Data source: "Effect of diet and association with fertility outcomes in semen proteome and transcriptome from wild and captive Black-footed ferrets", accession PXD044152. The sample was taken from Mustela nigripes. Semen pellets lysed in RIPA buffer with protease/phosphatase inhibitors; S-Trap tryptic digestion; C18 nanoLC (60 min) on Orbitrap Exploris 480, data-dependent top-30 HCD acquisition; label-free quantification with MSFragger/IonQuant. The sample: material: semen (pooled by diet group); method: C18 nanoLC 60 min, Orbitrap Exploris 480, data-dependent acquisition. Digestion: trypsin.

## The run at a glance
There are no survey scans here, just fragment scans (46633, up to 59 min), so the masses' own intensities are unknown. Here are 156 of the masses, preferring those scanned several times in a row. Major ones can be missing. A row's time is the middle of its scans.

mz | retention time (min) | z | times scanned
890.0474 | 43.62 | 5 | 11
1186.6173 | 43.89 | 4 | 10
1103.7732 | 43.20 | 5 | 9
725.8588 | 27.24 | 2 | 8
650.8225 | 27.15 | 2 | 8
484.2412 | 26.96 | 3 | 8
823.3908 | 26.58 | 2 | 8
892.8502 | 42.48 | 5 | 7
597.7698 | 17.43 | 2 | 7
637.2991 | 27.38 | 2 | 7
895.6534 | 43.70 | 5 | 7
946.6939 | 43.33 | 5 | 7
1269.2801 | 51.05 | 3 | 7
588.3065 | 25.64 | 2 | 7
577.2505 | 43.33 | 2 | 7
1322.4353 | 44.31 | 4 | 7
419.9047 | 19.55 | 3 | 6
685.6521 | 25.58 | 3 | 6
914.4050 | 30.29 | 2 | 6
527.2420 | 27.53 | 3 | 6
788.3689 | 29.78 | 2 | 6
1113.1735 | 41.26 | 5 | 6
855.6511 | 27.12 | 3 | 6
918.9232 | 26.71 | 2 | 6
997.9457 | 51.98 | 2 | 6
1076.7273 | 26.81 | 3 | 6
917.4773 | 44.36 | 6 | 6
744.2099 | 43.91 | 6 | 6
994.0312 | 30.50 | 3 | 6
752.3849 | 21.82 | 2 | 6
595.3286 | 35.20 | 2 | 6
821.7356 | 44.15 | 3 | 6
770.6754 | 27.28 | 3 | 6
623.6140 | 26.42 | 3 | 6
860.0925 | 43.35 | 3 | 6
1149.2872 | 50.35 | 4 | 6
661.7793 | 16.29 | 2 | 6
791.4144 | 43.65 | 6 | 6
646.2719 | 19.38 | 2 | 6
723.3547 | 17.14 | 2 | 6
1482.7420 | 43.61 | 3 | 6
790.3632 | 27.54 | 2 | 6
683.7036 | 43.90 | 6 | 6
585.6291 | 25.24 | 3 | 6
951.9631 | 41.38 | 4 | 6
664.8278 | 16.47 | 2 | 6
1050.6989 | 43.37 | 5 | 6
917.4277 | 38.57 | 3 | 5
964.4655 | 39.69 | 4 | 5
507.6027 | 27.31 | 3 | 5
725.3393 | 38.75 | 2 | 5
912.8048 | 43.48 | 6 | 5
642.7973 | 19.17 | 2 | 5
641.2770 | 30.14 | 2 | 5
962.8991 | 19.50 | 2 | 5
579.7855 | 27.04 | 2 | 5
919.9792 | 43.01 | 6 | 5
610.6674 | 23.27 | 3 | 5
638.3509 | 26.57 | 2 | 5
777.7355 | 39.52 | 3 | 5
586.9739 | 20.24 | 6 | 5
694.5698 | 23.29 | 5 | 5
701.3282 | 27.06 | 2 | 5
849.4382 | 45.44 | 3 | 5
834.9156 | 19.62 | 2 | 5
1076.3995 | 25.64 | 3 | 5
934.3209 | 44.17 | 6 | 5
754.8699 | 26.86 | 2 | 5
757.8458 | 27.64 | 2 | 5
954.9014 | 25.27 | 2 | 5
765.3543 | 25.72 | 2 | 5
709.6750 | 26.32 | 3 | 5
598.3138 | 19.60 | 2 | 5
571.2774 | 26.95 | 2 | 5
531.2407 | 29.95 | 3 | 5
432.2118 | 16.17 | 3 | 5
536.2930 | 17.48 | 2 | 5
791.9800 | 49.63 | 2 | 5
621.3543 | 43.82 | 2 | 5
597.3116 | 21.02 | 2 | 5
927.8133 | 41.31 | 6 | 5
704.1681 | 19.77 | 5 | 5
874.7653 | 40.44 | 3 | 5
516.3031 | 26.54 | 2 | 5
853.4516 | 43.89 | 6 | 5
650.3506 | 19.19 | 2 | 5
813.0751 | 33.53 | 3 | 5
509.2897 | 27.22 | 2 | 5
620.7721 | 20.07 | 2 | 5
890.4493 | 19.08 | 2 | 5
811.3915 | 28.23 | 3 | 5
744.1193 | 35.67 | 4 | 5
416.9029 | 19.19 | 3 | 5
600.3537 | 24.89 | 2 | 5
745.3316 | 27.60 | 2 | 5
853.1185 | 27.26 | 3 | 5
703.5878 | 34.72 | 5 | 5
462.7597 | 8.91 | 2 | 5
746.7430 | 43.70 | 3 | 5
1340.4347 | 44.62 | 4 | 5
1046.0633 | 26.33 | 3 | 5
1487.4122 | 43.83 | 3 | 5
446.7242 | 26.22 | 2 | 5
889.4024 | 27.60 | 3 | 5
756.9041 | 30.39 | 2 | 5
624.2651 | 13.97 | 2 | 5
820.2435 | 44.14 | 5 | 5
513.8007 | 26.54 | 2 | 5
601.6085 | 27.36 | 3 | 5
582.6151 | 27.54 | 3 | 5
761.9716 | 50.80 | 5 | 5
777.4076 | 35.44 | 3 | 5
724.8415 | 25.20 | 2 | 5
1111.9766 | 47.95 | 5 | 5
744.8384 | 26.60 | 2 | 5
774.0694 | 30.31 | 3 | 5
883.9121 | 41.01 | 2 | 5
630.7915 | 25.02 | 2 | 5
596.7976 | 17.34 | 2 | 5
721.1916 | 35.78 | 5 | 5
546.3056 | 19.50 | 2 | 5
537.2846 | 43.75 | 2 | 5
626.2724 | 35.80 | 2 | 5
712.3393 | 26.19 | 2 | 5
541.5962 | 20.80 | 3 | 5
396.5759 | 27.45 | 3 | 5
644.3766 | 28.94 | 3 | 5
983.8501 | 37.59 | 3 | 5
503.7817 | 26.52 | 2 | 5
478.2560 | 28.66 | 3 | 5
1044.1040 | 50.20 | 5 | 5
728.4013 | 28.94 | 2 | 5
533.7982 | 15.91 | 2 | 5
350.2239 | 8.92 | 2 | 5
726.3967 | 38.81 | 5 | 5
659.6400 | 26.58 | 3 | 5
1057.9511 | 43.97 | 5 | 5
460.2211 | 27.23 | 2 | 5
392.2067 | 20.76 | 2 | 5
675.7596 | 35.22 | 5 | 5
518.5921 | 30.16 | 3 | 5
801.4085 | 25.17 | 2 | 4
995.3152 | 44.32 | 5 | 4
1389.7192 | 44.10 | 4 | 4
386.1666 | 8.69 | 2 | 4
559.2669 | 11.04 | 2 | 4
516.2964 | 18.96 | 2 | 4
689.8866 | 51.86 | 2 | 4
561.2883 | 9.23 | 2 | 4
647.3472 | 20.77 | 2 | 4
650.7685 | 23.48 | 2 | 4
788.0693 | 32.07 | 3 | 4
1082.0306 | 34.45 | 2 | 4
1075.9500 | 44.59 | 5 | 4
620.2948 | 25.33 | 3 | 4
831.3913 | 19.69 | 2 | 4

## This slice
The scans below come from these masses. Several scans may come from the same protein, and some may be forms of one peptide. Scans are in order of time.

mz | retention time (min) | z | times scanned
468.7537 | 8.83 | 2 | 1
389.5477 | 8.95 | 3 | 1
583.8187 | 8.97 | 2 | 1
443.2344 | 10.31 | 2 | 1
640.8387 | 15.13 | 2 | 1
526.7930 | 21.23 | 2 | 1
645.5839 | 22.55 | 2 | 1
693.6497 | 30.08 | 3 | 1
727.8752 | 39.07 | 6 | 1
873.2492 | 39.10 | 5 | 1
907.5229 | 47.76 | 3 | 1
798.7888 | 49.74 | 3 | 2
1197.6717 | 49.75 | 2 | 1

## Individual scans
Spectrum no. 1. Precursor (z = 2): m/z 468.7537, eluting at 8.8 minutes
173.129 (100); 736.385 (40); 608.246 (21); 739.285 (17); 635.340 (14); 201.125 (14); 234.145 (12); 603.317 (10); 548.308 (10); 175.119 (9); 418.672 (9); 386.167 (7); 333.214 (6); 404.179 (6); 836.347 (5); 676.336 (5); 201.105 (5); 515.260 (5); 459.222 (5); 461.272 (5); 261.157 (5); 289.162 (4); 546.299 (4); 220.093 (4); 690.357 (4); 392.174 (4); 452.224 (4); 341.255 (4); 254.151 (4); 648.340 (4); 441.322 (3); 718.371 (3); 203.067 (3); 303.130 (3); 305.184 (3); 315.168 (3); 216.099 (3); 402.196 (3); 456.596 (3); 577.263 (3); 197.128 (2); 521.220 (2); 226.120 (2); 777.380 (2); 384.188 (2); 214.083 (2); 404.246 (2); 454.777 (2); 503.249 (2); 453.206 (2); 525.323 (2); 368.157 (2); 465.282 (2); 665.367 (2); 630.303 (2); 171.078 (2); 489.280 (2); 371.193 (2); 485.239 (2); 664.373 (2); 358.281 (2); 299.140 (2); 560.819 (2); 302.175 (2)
Matched peaks:
m/z 234.145: y(2) +SK
m/z 333.214: y(3) +V
m/z 404.246: y(4) +A
m/z 461.272: y(5) +G
m/z 548.308: y(6) +S
m/z 635.340: y(7) +S
m/z 736.385: y(8) +T
m/z 201.125: b(2) +SI
m/z 302.175: b(3) +T
m/z 718.371: y(8)-18
m/z 371.193: b(4)-18
m/z 173.129: a(2)
m/z 216.099: SGA internal
m/z 303.130: SSGA internal
m/z 315.168: SGAV internal
Peptide: SITSSGAVSK
Probability correct: 99%
Source protein: Family with sequence similarity 71 member B (GARIN3, M3YPY4, Mustela putorius)

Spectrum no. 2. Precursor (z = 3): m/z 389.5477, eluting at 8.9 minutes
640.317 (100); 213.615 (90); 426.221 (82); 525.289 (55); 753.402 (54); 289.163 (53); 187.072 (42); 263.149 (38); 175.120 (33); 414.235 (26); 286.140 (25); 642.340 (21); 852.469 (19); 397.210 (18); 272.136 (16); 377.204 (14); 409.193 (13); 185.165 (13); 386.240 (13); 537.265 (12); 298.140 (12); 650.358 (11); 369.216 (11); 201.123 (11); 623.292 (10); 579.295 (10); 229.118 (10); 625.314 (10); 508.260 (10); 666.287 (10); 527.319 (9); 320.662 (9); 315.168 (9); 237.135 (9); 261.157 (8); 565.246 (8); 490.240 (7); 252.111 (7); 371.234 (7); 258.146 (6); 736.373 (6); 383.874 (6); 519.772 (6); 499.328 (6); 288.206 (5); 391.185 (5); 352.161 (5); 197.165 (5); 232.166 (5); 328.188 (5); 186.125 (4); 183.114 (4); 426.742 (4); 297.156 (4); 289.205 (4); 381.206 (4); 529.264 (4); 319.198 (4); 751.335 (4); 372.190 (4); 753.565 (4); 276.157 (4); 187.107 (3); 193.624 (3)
Matched peaks:
m/z 175.120: y(1) +R
m/z 289.163: y(2) +N
m/z 426.221: y(3) +H
m/z 213.615: y(3)(2+)
m/z 525.289: y(4) +V
m/z 263.149: y(4)(2+)
m/z 640.317: y(5) +D
m/z 320.662: y(5)(2+)
m/z 753.402: y(6) +I
m/z 377.204: y(6)(2+)
m/z 852.469: y(7) +V
m/z 426.742: y(7)(2+)
m/z 519.772: y(9)(2+) +GE
m/z 186.125: b(2) +KG
m/z 315.168: b(3) +E
m/z 414.235: b(4) +V
m/z 527.319: b(5) +I
m/z 272.136: y(2)-17
m/z 409.193: y(3)-17
m/z 508.260: y(4)-17
m/z 623.292: y(5)-17
m/z 736.373: y(6)-17
m/z 297.156: b(3)-18
m/z 298.140: b(3)-17
m/z 397.210: b(4)-17
m/z 386.240: a(4)
m/z 499.328: a(5)
m/z 383.874: precursor-17(3+)
m/z 187.072: GE internal
m/z 201.123: EV-28 internal
m/z 229.118: EV internal
m/z 237.135: VH internal
m/z 252.111: HN internal
m/z 286.140: GEV internal
m/z 328.188: VID internal
m/z 352.161: DVH internal
Peptide: KGEVIDVHNR
Probability correct: 99%
Source protein: Family with sequence similarity 71 member B (GARIN3, M3YPY4, Mustela putorius)

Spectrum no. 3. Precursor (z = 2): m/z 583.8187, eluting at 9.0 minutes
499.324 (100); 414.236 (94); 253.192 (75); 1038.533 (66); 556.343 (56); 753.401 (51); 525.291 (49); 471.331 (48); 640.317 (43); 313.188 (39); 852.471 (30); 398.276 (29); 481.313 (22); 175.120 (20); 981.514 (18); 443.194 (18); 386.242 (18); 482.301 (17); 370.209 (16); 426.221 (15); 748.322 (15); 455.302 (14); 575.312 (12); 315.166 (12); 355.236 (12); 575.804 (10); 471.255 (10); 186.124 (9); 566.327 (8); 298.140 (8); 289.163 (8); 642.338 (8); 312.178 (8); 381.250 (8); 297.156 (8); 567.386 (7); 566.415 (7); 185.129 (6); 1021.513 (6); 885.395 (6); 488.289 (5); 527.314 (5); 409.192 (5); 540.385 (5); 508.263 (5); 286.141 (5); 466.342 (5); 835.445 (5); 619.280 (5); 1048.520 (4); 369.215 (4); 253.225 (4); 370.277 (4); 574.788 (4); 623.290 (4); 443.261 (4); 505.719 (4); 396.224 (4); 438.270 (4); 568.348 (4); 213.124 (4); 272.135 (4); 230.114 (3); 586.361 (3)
Same neutral mass as scan 2, in a different charge state and at about the same time. Shared peaks include scan 2's b(4), y(1), y(2), y(3), y(4), y(5), y(6) and y(7).
Matched peaks:
m/z 175.120: y(1) +R
m/z 289.163: y(2) +N
m/z 426.221: y(3) +H
m/z 525.291: y(4) +V
m/z 640.317: y(5) +D
m/z 753.401: y(6) +I
m/z 852.471: y(7) +V
m/z 981.514: y(8) +E
m/z 1038.533: y(9) +G
m/z 186.124: b(2) +KG
m/z 315.166: b(3) +E
m/z 414.236: b(4) +V
m/z 272.135: y(2)-17
m/z 409.192: y(3)-17
m/z 508.263: y(4)-17
m/z 623.290: y(5)-17
m/z 835.445: y(7)-17
m/z 1021.513: y(9)-17
m/z 297.156: b(3)-18
m/z 298.140: b(3)-17
m/z 396.224: b(4)-18
m/z 386.242: a(4)
m/z 286.141: GEV internal
Peptide: KGEVIDVHNR
Probability correct: 99%
Source protein: Family with sequence similarity 71 member B (GARIN3, M3YPY4, Mustela putorius)

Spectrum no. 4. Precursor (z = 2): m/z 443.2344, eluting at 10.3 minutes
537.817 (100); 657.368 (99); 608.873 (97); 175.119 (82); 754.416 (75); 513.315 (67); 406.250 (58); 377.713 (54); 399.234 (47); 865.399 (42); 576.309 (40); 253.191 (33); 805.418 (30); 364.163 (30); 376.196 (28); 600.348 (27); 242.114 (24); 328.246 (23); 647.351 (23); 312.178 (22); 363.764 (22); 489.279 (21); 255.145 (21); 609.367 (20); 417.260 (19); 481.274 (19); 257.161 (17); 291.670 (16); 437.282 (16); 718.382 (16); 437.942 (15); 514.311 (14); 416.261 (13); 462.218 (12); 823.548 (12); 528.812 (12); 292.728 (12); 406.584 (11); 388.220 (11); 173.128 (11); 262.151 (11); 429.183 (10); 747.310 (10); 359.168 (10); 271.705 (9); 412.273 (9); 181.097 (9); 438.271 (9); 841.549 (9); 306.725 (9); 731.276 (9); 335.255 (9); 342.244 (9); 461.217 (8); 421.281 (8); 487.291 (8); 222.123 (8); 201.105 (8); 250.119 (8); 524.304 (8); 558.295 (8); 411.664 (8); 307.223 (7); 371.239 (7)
Matched peaks:
m/z 175.119: y(1) +R
m/z 416.261: y(4) +AVA
m/z 513.315: y(5) +P
m/z 257.161: y(5)(2+)
m/z 600.348: y(6) +S
m/z 657.368: y(7) +G
m/z 754.416: y(8) +P
m/z 377.713: y(8)(2+)
m/z 399.234: y(4)-17
m/z 291.670: y(6)-18(2+)
m/z 201.105: a(2)
m/z 242.114: PGS internal
Peptide: MPGSPAVAR
Probability correct: 99%
Source protein: Family with sequence similarity 71 member B (GARIN3, M3YPY4, Mustela putorius)

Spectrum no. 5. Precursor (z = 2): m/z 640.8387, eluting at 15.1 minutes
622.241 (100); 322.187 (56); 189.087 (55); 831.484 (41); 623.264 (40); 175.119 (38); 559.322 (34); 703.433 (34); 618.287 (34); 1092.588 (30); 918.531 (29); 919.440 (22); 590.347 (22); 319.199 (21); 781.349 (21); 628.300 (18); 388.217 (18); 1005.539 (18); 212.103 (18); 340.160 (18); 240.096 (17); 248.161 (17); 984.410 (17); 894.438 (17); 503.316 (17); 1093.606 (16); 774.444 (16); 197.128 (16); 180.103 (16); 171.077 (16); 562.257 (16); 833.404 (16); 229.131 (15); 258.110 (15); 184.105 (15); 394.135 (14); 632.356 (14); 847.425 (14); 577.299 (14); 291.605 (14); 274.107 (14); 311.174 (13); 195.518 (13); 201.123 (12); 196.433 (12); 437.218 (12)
Matched peaks:
m/z 248.161: y(2) +TK
m/z 319.199: y(3) +A
m/z 503.316: y(5) +LA
m/z 590.347: y(6) +S
m/z 703.433: y(7) +L
m/z 831.484: y(9) +GA
m/z 918.531: y(10) +S
m/z 1005.539: y(11) +S
m/z 1092.588: y(12) +S
m/z 189.087: b(2) +TS
m/z 171.077: b(2)-18
m/z 258.110: b(3)-18
Peptide: TSSSSGALSLAATK
Probability correct: 99%
Source protein: Family with sequence similarity 71 member B (GARIN3, M3YPY4, Mustela putorius)

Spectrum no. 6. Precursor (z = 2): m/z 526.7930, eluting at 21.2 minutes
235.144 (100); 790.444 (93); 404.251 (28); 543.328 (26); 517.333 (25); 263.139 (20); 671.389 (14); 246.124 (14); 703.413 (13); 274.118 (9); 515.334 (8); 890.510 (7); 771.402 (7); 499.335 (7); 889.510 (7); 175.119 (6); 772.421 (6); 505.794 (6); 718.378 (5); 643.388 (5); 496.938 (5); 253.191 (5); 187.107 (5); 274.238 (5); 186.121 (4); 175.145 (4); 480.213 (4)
Matched peaks:
m/z 790.444: y(6)
m/z 889.510: y(7) +V
m/z 263.139: b(2) +YV
m/z 643.388: y(5)-18
m/z 772.421: y(6)-18
m/z 235.144: a(2)
m/z 890.510: y(7) iso1
Peptide: YVESLWKK
Probability correct: 45%
Source protein: Phospholipase A2 (PLA2G4A, G9KGY2, Mustela putorius), if the peptide is right

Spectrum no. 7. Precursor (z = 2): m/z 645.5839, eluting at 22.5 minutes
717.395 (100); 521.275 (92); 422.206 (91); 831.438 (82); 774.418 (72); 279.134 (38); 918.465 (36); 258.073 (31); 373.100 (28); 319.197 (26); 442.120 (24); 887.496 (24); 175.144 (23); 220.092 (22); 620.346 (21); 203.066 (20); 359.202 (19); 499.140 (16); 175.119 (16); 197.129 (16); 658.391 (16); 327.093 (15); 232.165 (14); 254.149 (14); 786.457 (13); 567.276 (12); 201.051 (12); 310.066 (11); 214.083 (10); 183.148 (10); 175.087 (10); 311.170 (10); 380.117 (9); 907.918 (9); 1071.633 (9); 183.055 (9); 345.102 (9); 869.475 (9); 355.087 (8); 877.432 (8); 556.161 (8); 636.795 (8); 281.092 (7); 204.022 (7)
Matched peaks: nothing assigned
Peptide: unidentified

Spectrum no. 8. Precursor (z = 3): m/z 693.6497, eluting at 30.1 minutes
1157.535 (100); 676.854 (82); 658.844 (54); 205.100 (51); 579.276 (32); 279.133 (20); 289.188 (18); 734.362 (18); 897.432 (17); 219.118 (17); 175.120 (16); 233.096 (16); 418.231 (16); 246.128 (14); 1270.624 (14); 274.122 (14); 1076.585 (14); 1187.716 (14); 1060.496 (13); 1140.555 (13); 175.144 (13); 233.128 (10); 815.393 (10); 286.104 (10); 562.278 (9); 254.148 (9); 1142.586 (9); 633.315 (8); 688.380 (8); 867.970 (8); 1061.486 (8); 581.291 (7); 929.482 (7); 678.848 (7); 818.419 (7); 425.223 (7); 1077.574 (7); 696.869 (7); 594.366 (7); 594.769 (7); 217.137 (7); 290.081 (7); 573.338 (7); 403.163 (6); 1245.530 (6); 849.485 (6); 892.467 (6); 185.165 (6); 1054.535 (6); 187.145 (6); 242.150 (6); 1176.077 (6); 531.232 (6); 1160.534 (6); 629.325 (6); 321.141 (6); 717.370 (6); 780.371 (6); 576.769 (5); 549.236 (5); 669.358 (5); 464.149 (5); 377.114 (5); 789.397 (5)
Matched peaks:
m/z 175.120: y(1) +R
m/z 425.223: y(3) +SY
m/z 562.278: y(4) +H
m/z 633.315: y(5) +A
m/z 734.362: y(6) +T
m/z 897.432: y(7) +Y
m/z 1060.496: y(8) +Y
m/z 1157.535: y(9) +P
m/z 579.276: y(9)(2+)
m/z 1270.624: y(10) +L
m/z 233.096: b(2) +TM
m/z 205.100: a(2)
m/z 377.114: SEC(cam) internal
m/z 464.149: SSEC(cam) internal
Peptide: TMSSEC(cam)LLPYYTAHSYR
Probability correct: 99%
Source protein: Family with sequence similarity 71 member B (GARIN3, M3YPY4, Mustela putorius)

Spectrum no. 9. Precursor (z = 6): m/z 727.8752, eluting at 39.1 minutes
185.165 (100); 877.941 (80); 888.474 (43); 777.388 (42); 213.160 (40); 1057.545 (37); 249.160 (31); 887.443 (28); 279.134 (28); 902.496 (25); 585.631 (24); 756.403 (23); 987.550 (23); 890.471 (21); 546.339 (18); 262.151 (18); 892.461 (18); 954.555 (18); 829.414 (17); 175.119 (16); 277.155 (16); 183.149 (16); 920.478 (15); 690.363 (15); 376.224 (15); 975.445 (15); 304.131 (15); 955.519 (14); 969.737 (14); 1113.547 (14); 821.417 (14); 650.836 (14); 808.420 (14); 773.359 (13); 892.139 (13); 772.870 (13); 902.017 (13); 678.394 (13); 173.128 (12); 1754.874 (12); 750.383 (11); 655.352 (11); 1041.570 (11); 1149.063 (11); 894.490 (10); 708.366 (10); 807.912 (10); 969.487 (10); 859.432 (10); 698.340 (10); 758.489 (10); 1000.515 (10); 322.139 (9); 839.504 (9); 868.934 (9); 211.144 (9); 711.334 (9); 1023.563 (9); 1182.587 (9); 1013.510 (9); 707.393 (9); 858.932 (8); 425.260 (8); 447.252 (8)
Matched peaks:
m/z 175.119: y(1) +R
m/z 425.260: y(3) +LH
m/z 655.352: y(5) +TE
m/z 756.403: y(6) +T
m/z 887.443: y(7) +M
m/z 1000.515: y(8) +L
m/z 1057.545: y(9) +G
m/z 650.836: y(11)(2+) +DK
m/z 772.870: y(13)(2+) +ED
m/z 829.414: y(14)(2+) +L
m/z 1754.874: y(15) +P
m/z 877.941: y(15)(2+)
m/z 585.631: y(15)(3+)
m/z 1113.547: y(20)(2+)
m/z 213.160: b(2) +LV
m/z 376.224: b(3) +Y
m/z 758.489: b(6) +LLR
m/z 707.393: b(12)(2+)
m/z 868.934: y(15)-18(2+)
m/z 185.165: a(2)
m/z 183.149: PL-28 internal
m/z 211.144: PL internal
m/z 249.160: YL-28 internal
m/z 277.155: YL internal
m/z 546.339: YLLR internal
m/z 698.340: PLEDDK internal
Peptide: LVYLLRPPVDSC(cam)SSTPTLHTAEAVPLEDDKGLMTTELHR
Probability correct: 90%
Source protein: Family with sequence similarity 71 member B (GARIN3, M3YPY4, Mustela putorius)

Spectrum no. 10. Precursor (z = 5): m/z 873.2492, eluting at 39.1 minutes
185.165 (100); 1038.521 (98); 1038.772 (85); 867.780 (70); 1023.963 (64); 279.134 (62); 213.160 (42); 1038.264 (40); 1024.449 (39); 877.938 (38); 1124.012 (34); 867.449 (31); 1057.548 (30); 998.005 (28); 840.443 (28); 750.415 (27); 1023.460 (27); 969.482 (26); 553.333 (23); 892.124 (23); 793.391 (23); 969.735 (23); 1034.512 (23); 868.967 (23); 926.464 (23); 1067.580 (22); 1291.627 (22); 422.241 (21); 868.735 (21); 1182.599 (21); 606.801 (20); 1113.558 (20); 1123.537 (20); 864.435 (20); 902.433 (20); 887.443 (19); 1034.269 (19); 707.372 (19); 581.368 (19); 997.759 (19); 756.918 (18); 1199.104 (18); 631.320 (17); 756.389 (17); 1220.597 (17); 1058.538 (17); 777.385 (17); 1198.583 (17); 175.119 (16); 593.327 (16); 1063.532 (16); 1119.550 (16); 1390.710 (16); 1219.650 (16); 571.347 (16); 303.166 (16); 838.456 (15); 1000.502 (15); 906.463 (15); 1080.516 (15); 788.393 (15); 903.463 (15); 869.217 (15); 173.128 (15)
The same neutral mass as scan 9, in a different charge state and at about the same time. The peaks in common include scan 9's b(2), y(1), y(7), y(9), y(15)(2+) and y(20)(2+).
Matched peaks:
m/z 175.119: y(1) +R
m/z 887.443: y(7)
m/z 1057.548: y(9) +GL
m/z 593.327: y(10)(2+) +K
m/z 877.938: y(15)(2+)
m/z 1113.558: y(20)(2+)
m/z 788.393: y(21)(3+) +H
m/z 892.124: y(24)(3+) +PTL
m/z 213.160: b(2) +LV
m/z 185.165: a(2)
Peptide: LVYLLRPPVDSC(cam)SSTPTLHTAEAVPLEDDKGLMTTELHR
Probability correct: 90%
Source protein: Family with sequence similarity 71 member B (GARIN3, M3YPY4, Mustela putorius)
Probably co-isolated: AATIVATSEGSLWGLDR, charge 2, m/z 873.95; its peaks: y(8) 903.463, y(10) 1119.550, y(11) 1220.597, y(12) 1291.627

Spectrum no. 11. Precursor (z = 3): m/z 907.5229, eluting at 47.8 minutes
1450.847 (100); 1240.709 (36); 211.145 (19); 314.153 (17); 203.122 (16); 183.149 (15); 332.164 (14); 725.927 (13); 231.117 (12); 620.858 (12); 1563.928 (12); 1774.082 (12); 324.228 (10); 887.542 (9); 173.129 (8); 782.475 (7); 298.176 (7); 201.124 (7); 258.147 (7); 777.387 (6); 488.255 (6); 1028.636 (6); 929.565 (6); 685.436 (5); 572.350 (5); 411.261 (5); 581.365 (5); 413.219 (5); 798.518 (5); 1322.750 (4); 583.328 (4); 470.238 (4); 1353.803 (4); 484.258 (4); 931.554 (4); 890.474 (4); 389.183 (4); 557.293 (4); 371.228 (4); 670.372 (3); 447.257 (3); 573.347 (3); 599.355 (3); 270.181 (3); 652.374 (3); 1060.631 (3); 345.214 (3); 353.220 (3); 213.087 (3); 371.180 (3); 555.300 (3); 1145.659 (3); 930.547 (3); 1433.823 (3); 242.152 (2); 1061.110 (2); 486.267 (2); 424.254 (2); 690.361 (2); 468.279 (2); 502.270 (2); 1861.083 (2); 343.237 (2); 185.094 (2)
Matched peaks:
m/z 345.214: y(3) +PTK
m/z 572.350: y(5) +AR
m/z 685.436: y(6) +L
m/z 798.518: y(7) +L
m/z 929.565: y(8) +M
m/z 1028.636: y(9) +V
m/z 1240.709: y(11) +PD
m/z 620.858: y(11)(2+)
m/z 1353.803: y(12) +L
m/z 1450.847: y(13) +P
m/z 725.927: y(13)(2+)
m/z 1563.928: y(14) +L
m/z 782.475: y(14)(2+)
m/z 1774.082: y(16) +PI
m/z 887.542: y(16)(2+)
m/z 1861.083: y(17) +S
m/z 1060.631: y(20)(2+) +AST
m/z 1145.659: y(22)(2+) +GI
m/z 231.117: b(2) +MV
m/z 332.164: b(3) +T
m/z 488.255: b(5) +VG
m/z 242.152: y(4)-18(2+)
m/z 1433.823: y(13)-17
m/z 314.153: b(3)-18
m/z 413.219: b(4)-18
m/z 470.238: b(5)-18
m/z 583.328: b(6)-18
m/z 203.122: a(2)
m/z 173.129: VT-28 internal
m/z 183.149: PI-28 internal
m/z 185.094: SP internal
m/z 201.124: VT internal
m/z 211.145: PI internal
m/z 213.087: PD internal
m/z 258.147: TVG internal
m/z 270.181: VGI internal
m/z 298.176: SPI internal
m/z 324.228: PIL internal
m/z 371.228: TVGI internal
m/z 411.261: SPIL internal
Peptide: MVTVGIASTSPILPLPDVMLLARPTK
Probability correct: 99%
Source protein: Family with sequence similarity 71 member B (GARIN3, M3YPY4, Mustela putorius)

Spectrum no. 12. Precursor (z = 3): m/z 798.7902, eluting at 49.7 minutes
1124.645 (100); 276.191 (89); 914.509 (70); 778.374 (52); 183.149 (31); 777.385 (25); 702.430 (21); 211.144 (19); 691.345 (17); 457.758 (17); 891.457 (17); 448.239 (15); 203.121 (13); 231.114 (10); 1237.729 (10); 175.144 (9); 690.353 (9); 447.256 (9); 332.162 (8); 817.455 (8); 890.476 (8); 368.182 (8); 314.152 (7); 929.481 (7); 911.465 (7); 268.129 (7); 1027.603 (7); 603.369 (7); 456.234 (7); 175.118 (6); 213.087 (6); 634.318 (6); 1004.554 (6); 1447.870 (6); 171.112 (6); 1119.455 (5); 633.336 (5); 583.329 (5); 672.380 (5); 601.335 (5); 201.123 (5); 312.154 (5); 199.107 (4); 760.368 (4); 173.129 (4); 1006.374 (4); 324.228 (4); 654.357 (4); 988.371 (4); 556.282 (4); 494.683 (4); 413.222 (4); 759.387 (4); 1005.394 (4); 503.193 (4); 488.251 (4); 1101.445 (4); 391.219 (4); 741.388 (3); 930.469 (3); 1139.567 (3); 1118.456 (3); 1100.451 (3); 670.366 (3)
Relative to scan 11, this peptide measures about 326.20 Da lighter. Recurring here: scan 11's b(2), b(3) and b(5). Moved by the same mass, divided by the ion's charge: scan 11's y(9) to 702.430 (y(6) here), y(11) to 914.509 (y(8) here), y(11)(2+) to 457.758 (y(8)(2+) here), y(13) to 1124.645 (y(10) here), y(14) to 1237.729 (y(11) here).
Matched peaks:
m/z 175.118: y(1) +R
m/z 702.430: y(6)
m/z 817.455: y(7) +D
m/z 914.509: y(8) +P
m/z 457.758: y(8)(2+)
m/z 1124.645: y(10) +PL
m/z 1237.729: y(11) +L
m/z 1447.870: y(13) +PI
m/z 231.114: b(2) +MV
m/z 332.162: b(3) +T
m/z 488.251: b(5) +VG
m/z 601.335: b(6) +I
m/z 314.152: b(3)-18
m/z 413.222: b(4)-18
m/z 583.329: b(6)-18
m/z 654.357: b(7)-18
m/z 741.388: b(8)-18
m/z 929.481: b(10)-18
m/z 203.121: a(2)
m/z 171.112: GI internal
m/z 173.129: VT-28 internal
m/z 183.149: PI-28 internal
m/z 201.123: VT internal
m/z 211.144: PI internal
m/z 213.087: PD internal
m/z 312.154: PDV internal
m/z 324.228: PIL internal
Peptide: MVTVGIASTSPILPLPDVMLLAR
Probability correct: 99%
Source protein: Family with sequence similarity 71 member B (GARIN3, M3YPY4, Mustela putorius)

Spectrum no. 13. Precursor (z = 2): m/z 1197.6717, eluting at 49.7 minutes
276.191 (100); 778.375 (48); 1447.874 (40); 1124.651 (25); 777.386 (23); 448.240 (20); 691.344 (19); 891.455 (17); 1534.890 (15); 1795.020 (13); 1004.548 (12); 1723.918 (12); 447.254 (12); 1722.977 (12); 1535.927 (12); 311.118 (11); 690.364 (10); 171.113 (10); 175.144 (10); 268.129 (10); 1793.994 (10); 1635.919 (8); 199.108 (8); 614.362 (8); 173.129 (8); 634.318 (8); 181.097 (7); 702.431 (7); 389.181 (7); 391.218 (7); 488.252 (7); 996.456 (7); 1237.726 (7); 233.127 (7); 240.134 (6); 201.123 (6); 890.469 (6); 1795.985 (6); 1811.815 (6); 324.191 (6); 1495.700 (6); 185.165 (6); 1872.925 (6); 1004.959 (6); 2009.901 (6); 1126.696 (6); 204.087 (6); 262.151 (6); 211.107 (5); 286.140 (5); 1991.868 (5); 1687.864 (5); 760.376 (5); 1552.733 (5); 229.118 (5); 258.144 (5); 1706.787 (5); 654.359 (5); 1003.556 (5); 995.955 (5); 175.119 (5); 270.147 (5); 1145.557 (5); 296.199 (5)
The same neutral mass as scan 12, at another charge and at about the same time. The peaks in common include scan 12's b(5), y(1), y(6), y(10), y(11) and y(13).
Matched peaks:
m/z 175.119: y(1) +R
m/z 702.431: y(6)
m/z 1124.651: y(10)
m/z 1237.726: y(11) +L
m/z 1447.874: y(13) +PI
m/z 1534.890: y(14) +S
m/z 1635.919: y(15) +T
m/z 1722.977: y(16) +S
m/z 1793.994: y(17) +A
m/z 488.252: b(5)
m/z 654.359: b(7)-18
m/z 240.134: TVG-18 internal
m/z 258.144: TVG internal
m/z 268.129: TSP-18 internal
m/z 286.140: TSP internal
Peptide: MVTVGIASTSPILPLPDVMLLAR
Probability correct: 90%
Source protein: Family with sequence similarity 71 member B (GARIN3, M3YPY4, Mustela putorius)

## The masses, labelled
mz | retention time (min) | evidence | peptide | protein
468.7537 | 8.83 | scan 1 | SITSSGAVSK | GARIN3
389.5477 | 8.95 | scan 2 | KGEVIDVHNR | GARIN3
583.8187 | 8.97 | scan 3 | KGEVIDVHNR | GARIN3
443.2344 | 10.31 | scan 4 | MPGSPAVAR | GARIN3
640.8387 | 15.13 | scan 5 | TSSSSGALSLAATK | GARIN3
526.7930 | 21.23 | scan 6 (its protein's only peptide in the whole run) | YVESLWKK (only a guess) | PLA2G4A, if the peptide is right (rests on one peptide)
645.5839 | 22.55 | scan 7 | unknown | -
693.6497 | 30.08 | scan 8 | TMSSEC(cam)LLPYYTAHSYR | GARIN3
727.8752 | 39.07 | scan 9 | LVYLLRPPVDSC(cam)SSTPTLHTAEAVPLEDDKGLMTTELHR | GARIN3
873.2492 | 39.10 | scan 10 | LVYLLRPPVDSC(cam)SSTPTLHTAEAVPLEDDKGLMTTELHR | GARIN3
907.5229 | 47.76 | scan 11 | MVTVGIASTSPILPLPDVMLLARPTK | GARIN3
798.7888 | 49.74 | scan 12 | MVTVGIASTSPILPLPDVMLLAR | GARIN3
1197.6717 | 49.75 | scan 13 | MVTVGIASTSPILPLPDVMLLAR | GARIN3

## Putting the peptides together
- Scans 1, 2, 3, 4, 5, 8, 9, 10, 11, 12 and 13: 8 peptides of Family with sequence similarity 71 member B (GARIN3, M3YPY4, Mustela putorius). These scans cover residues 4-20, 61-70, 73-98, 175-213, 250-258, 292-305 and 522-531 of its 606 residues.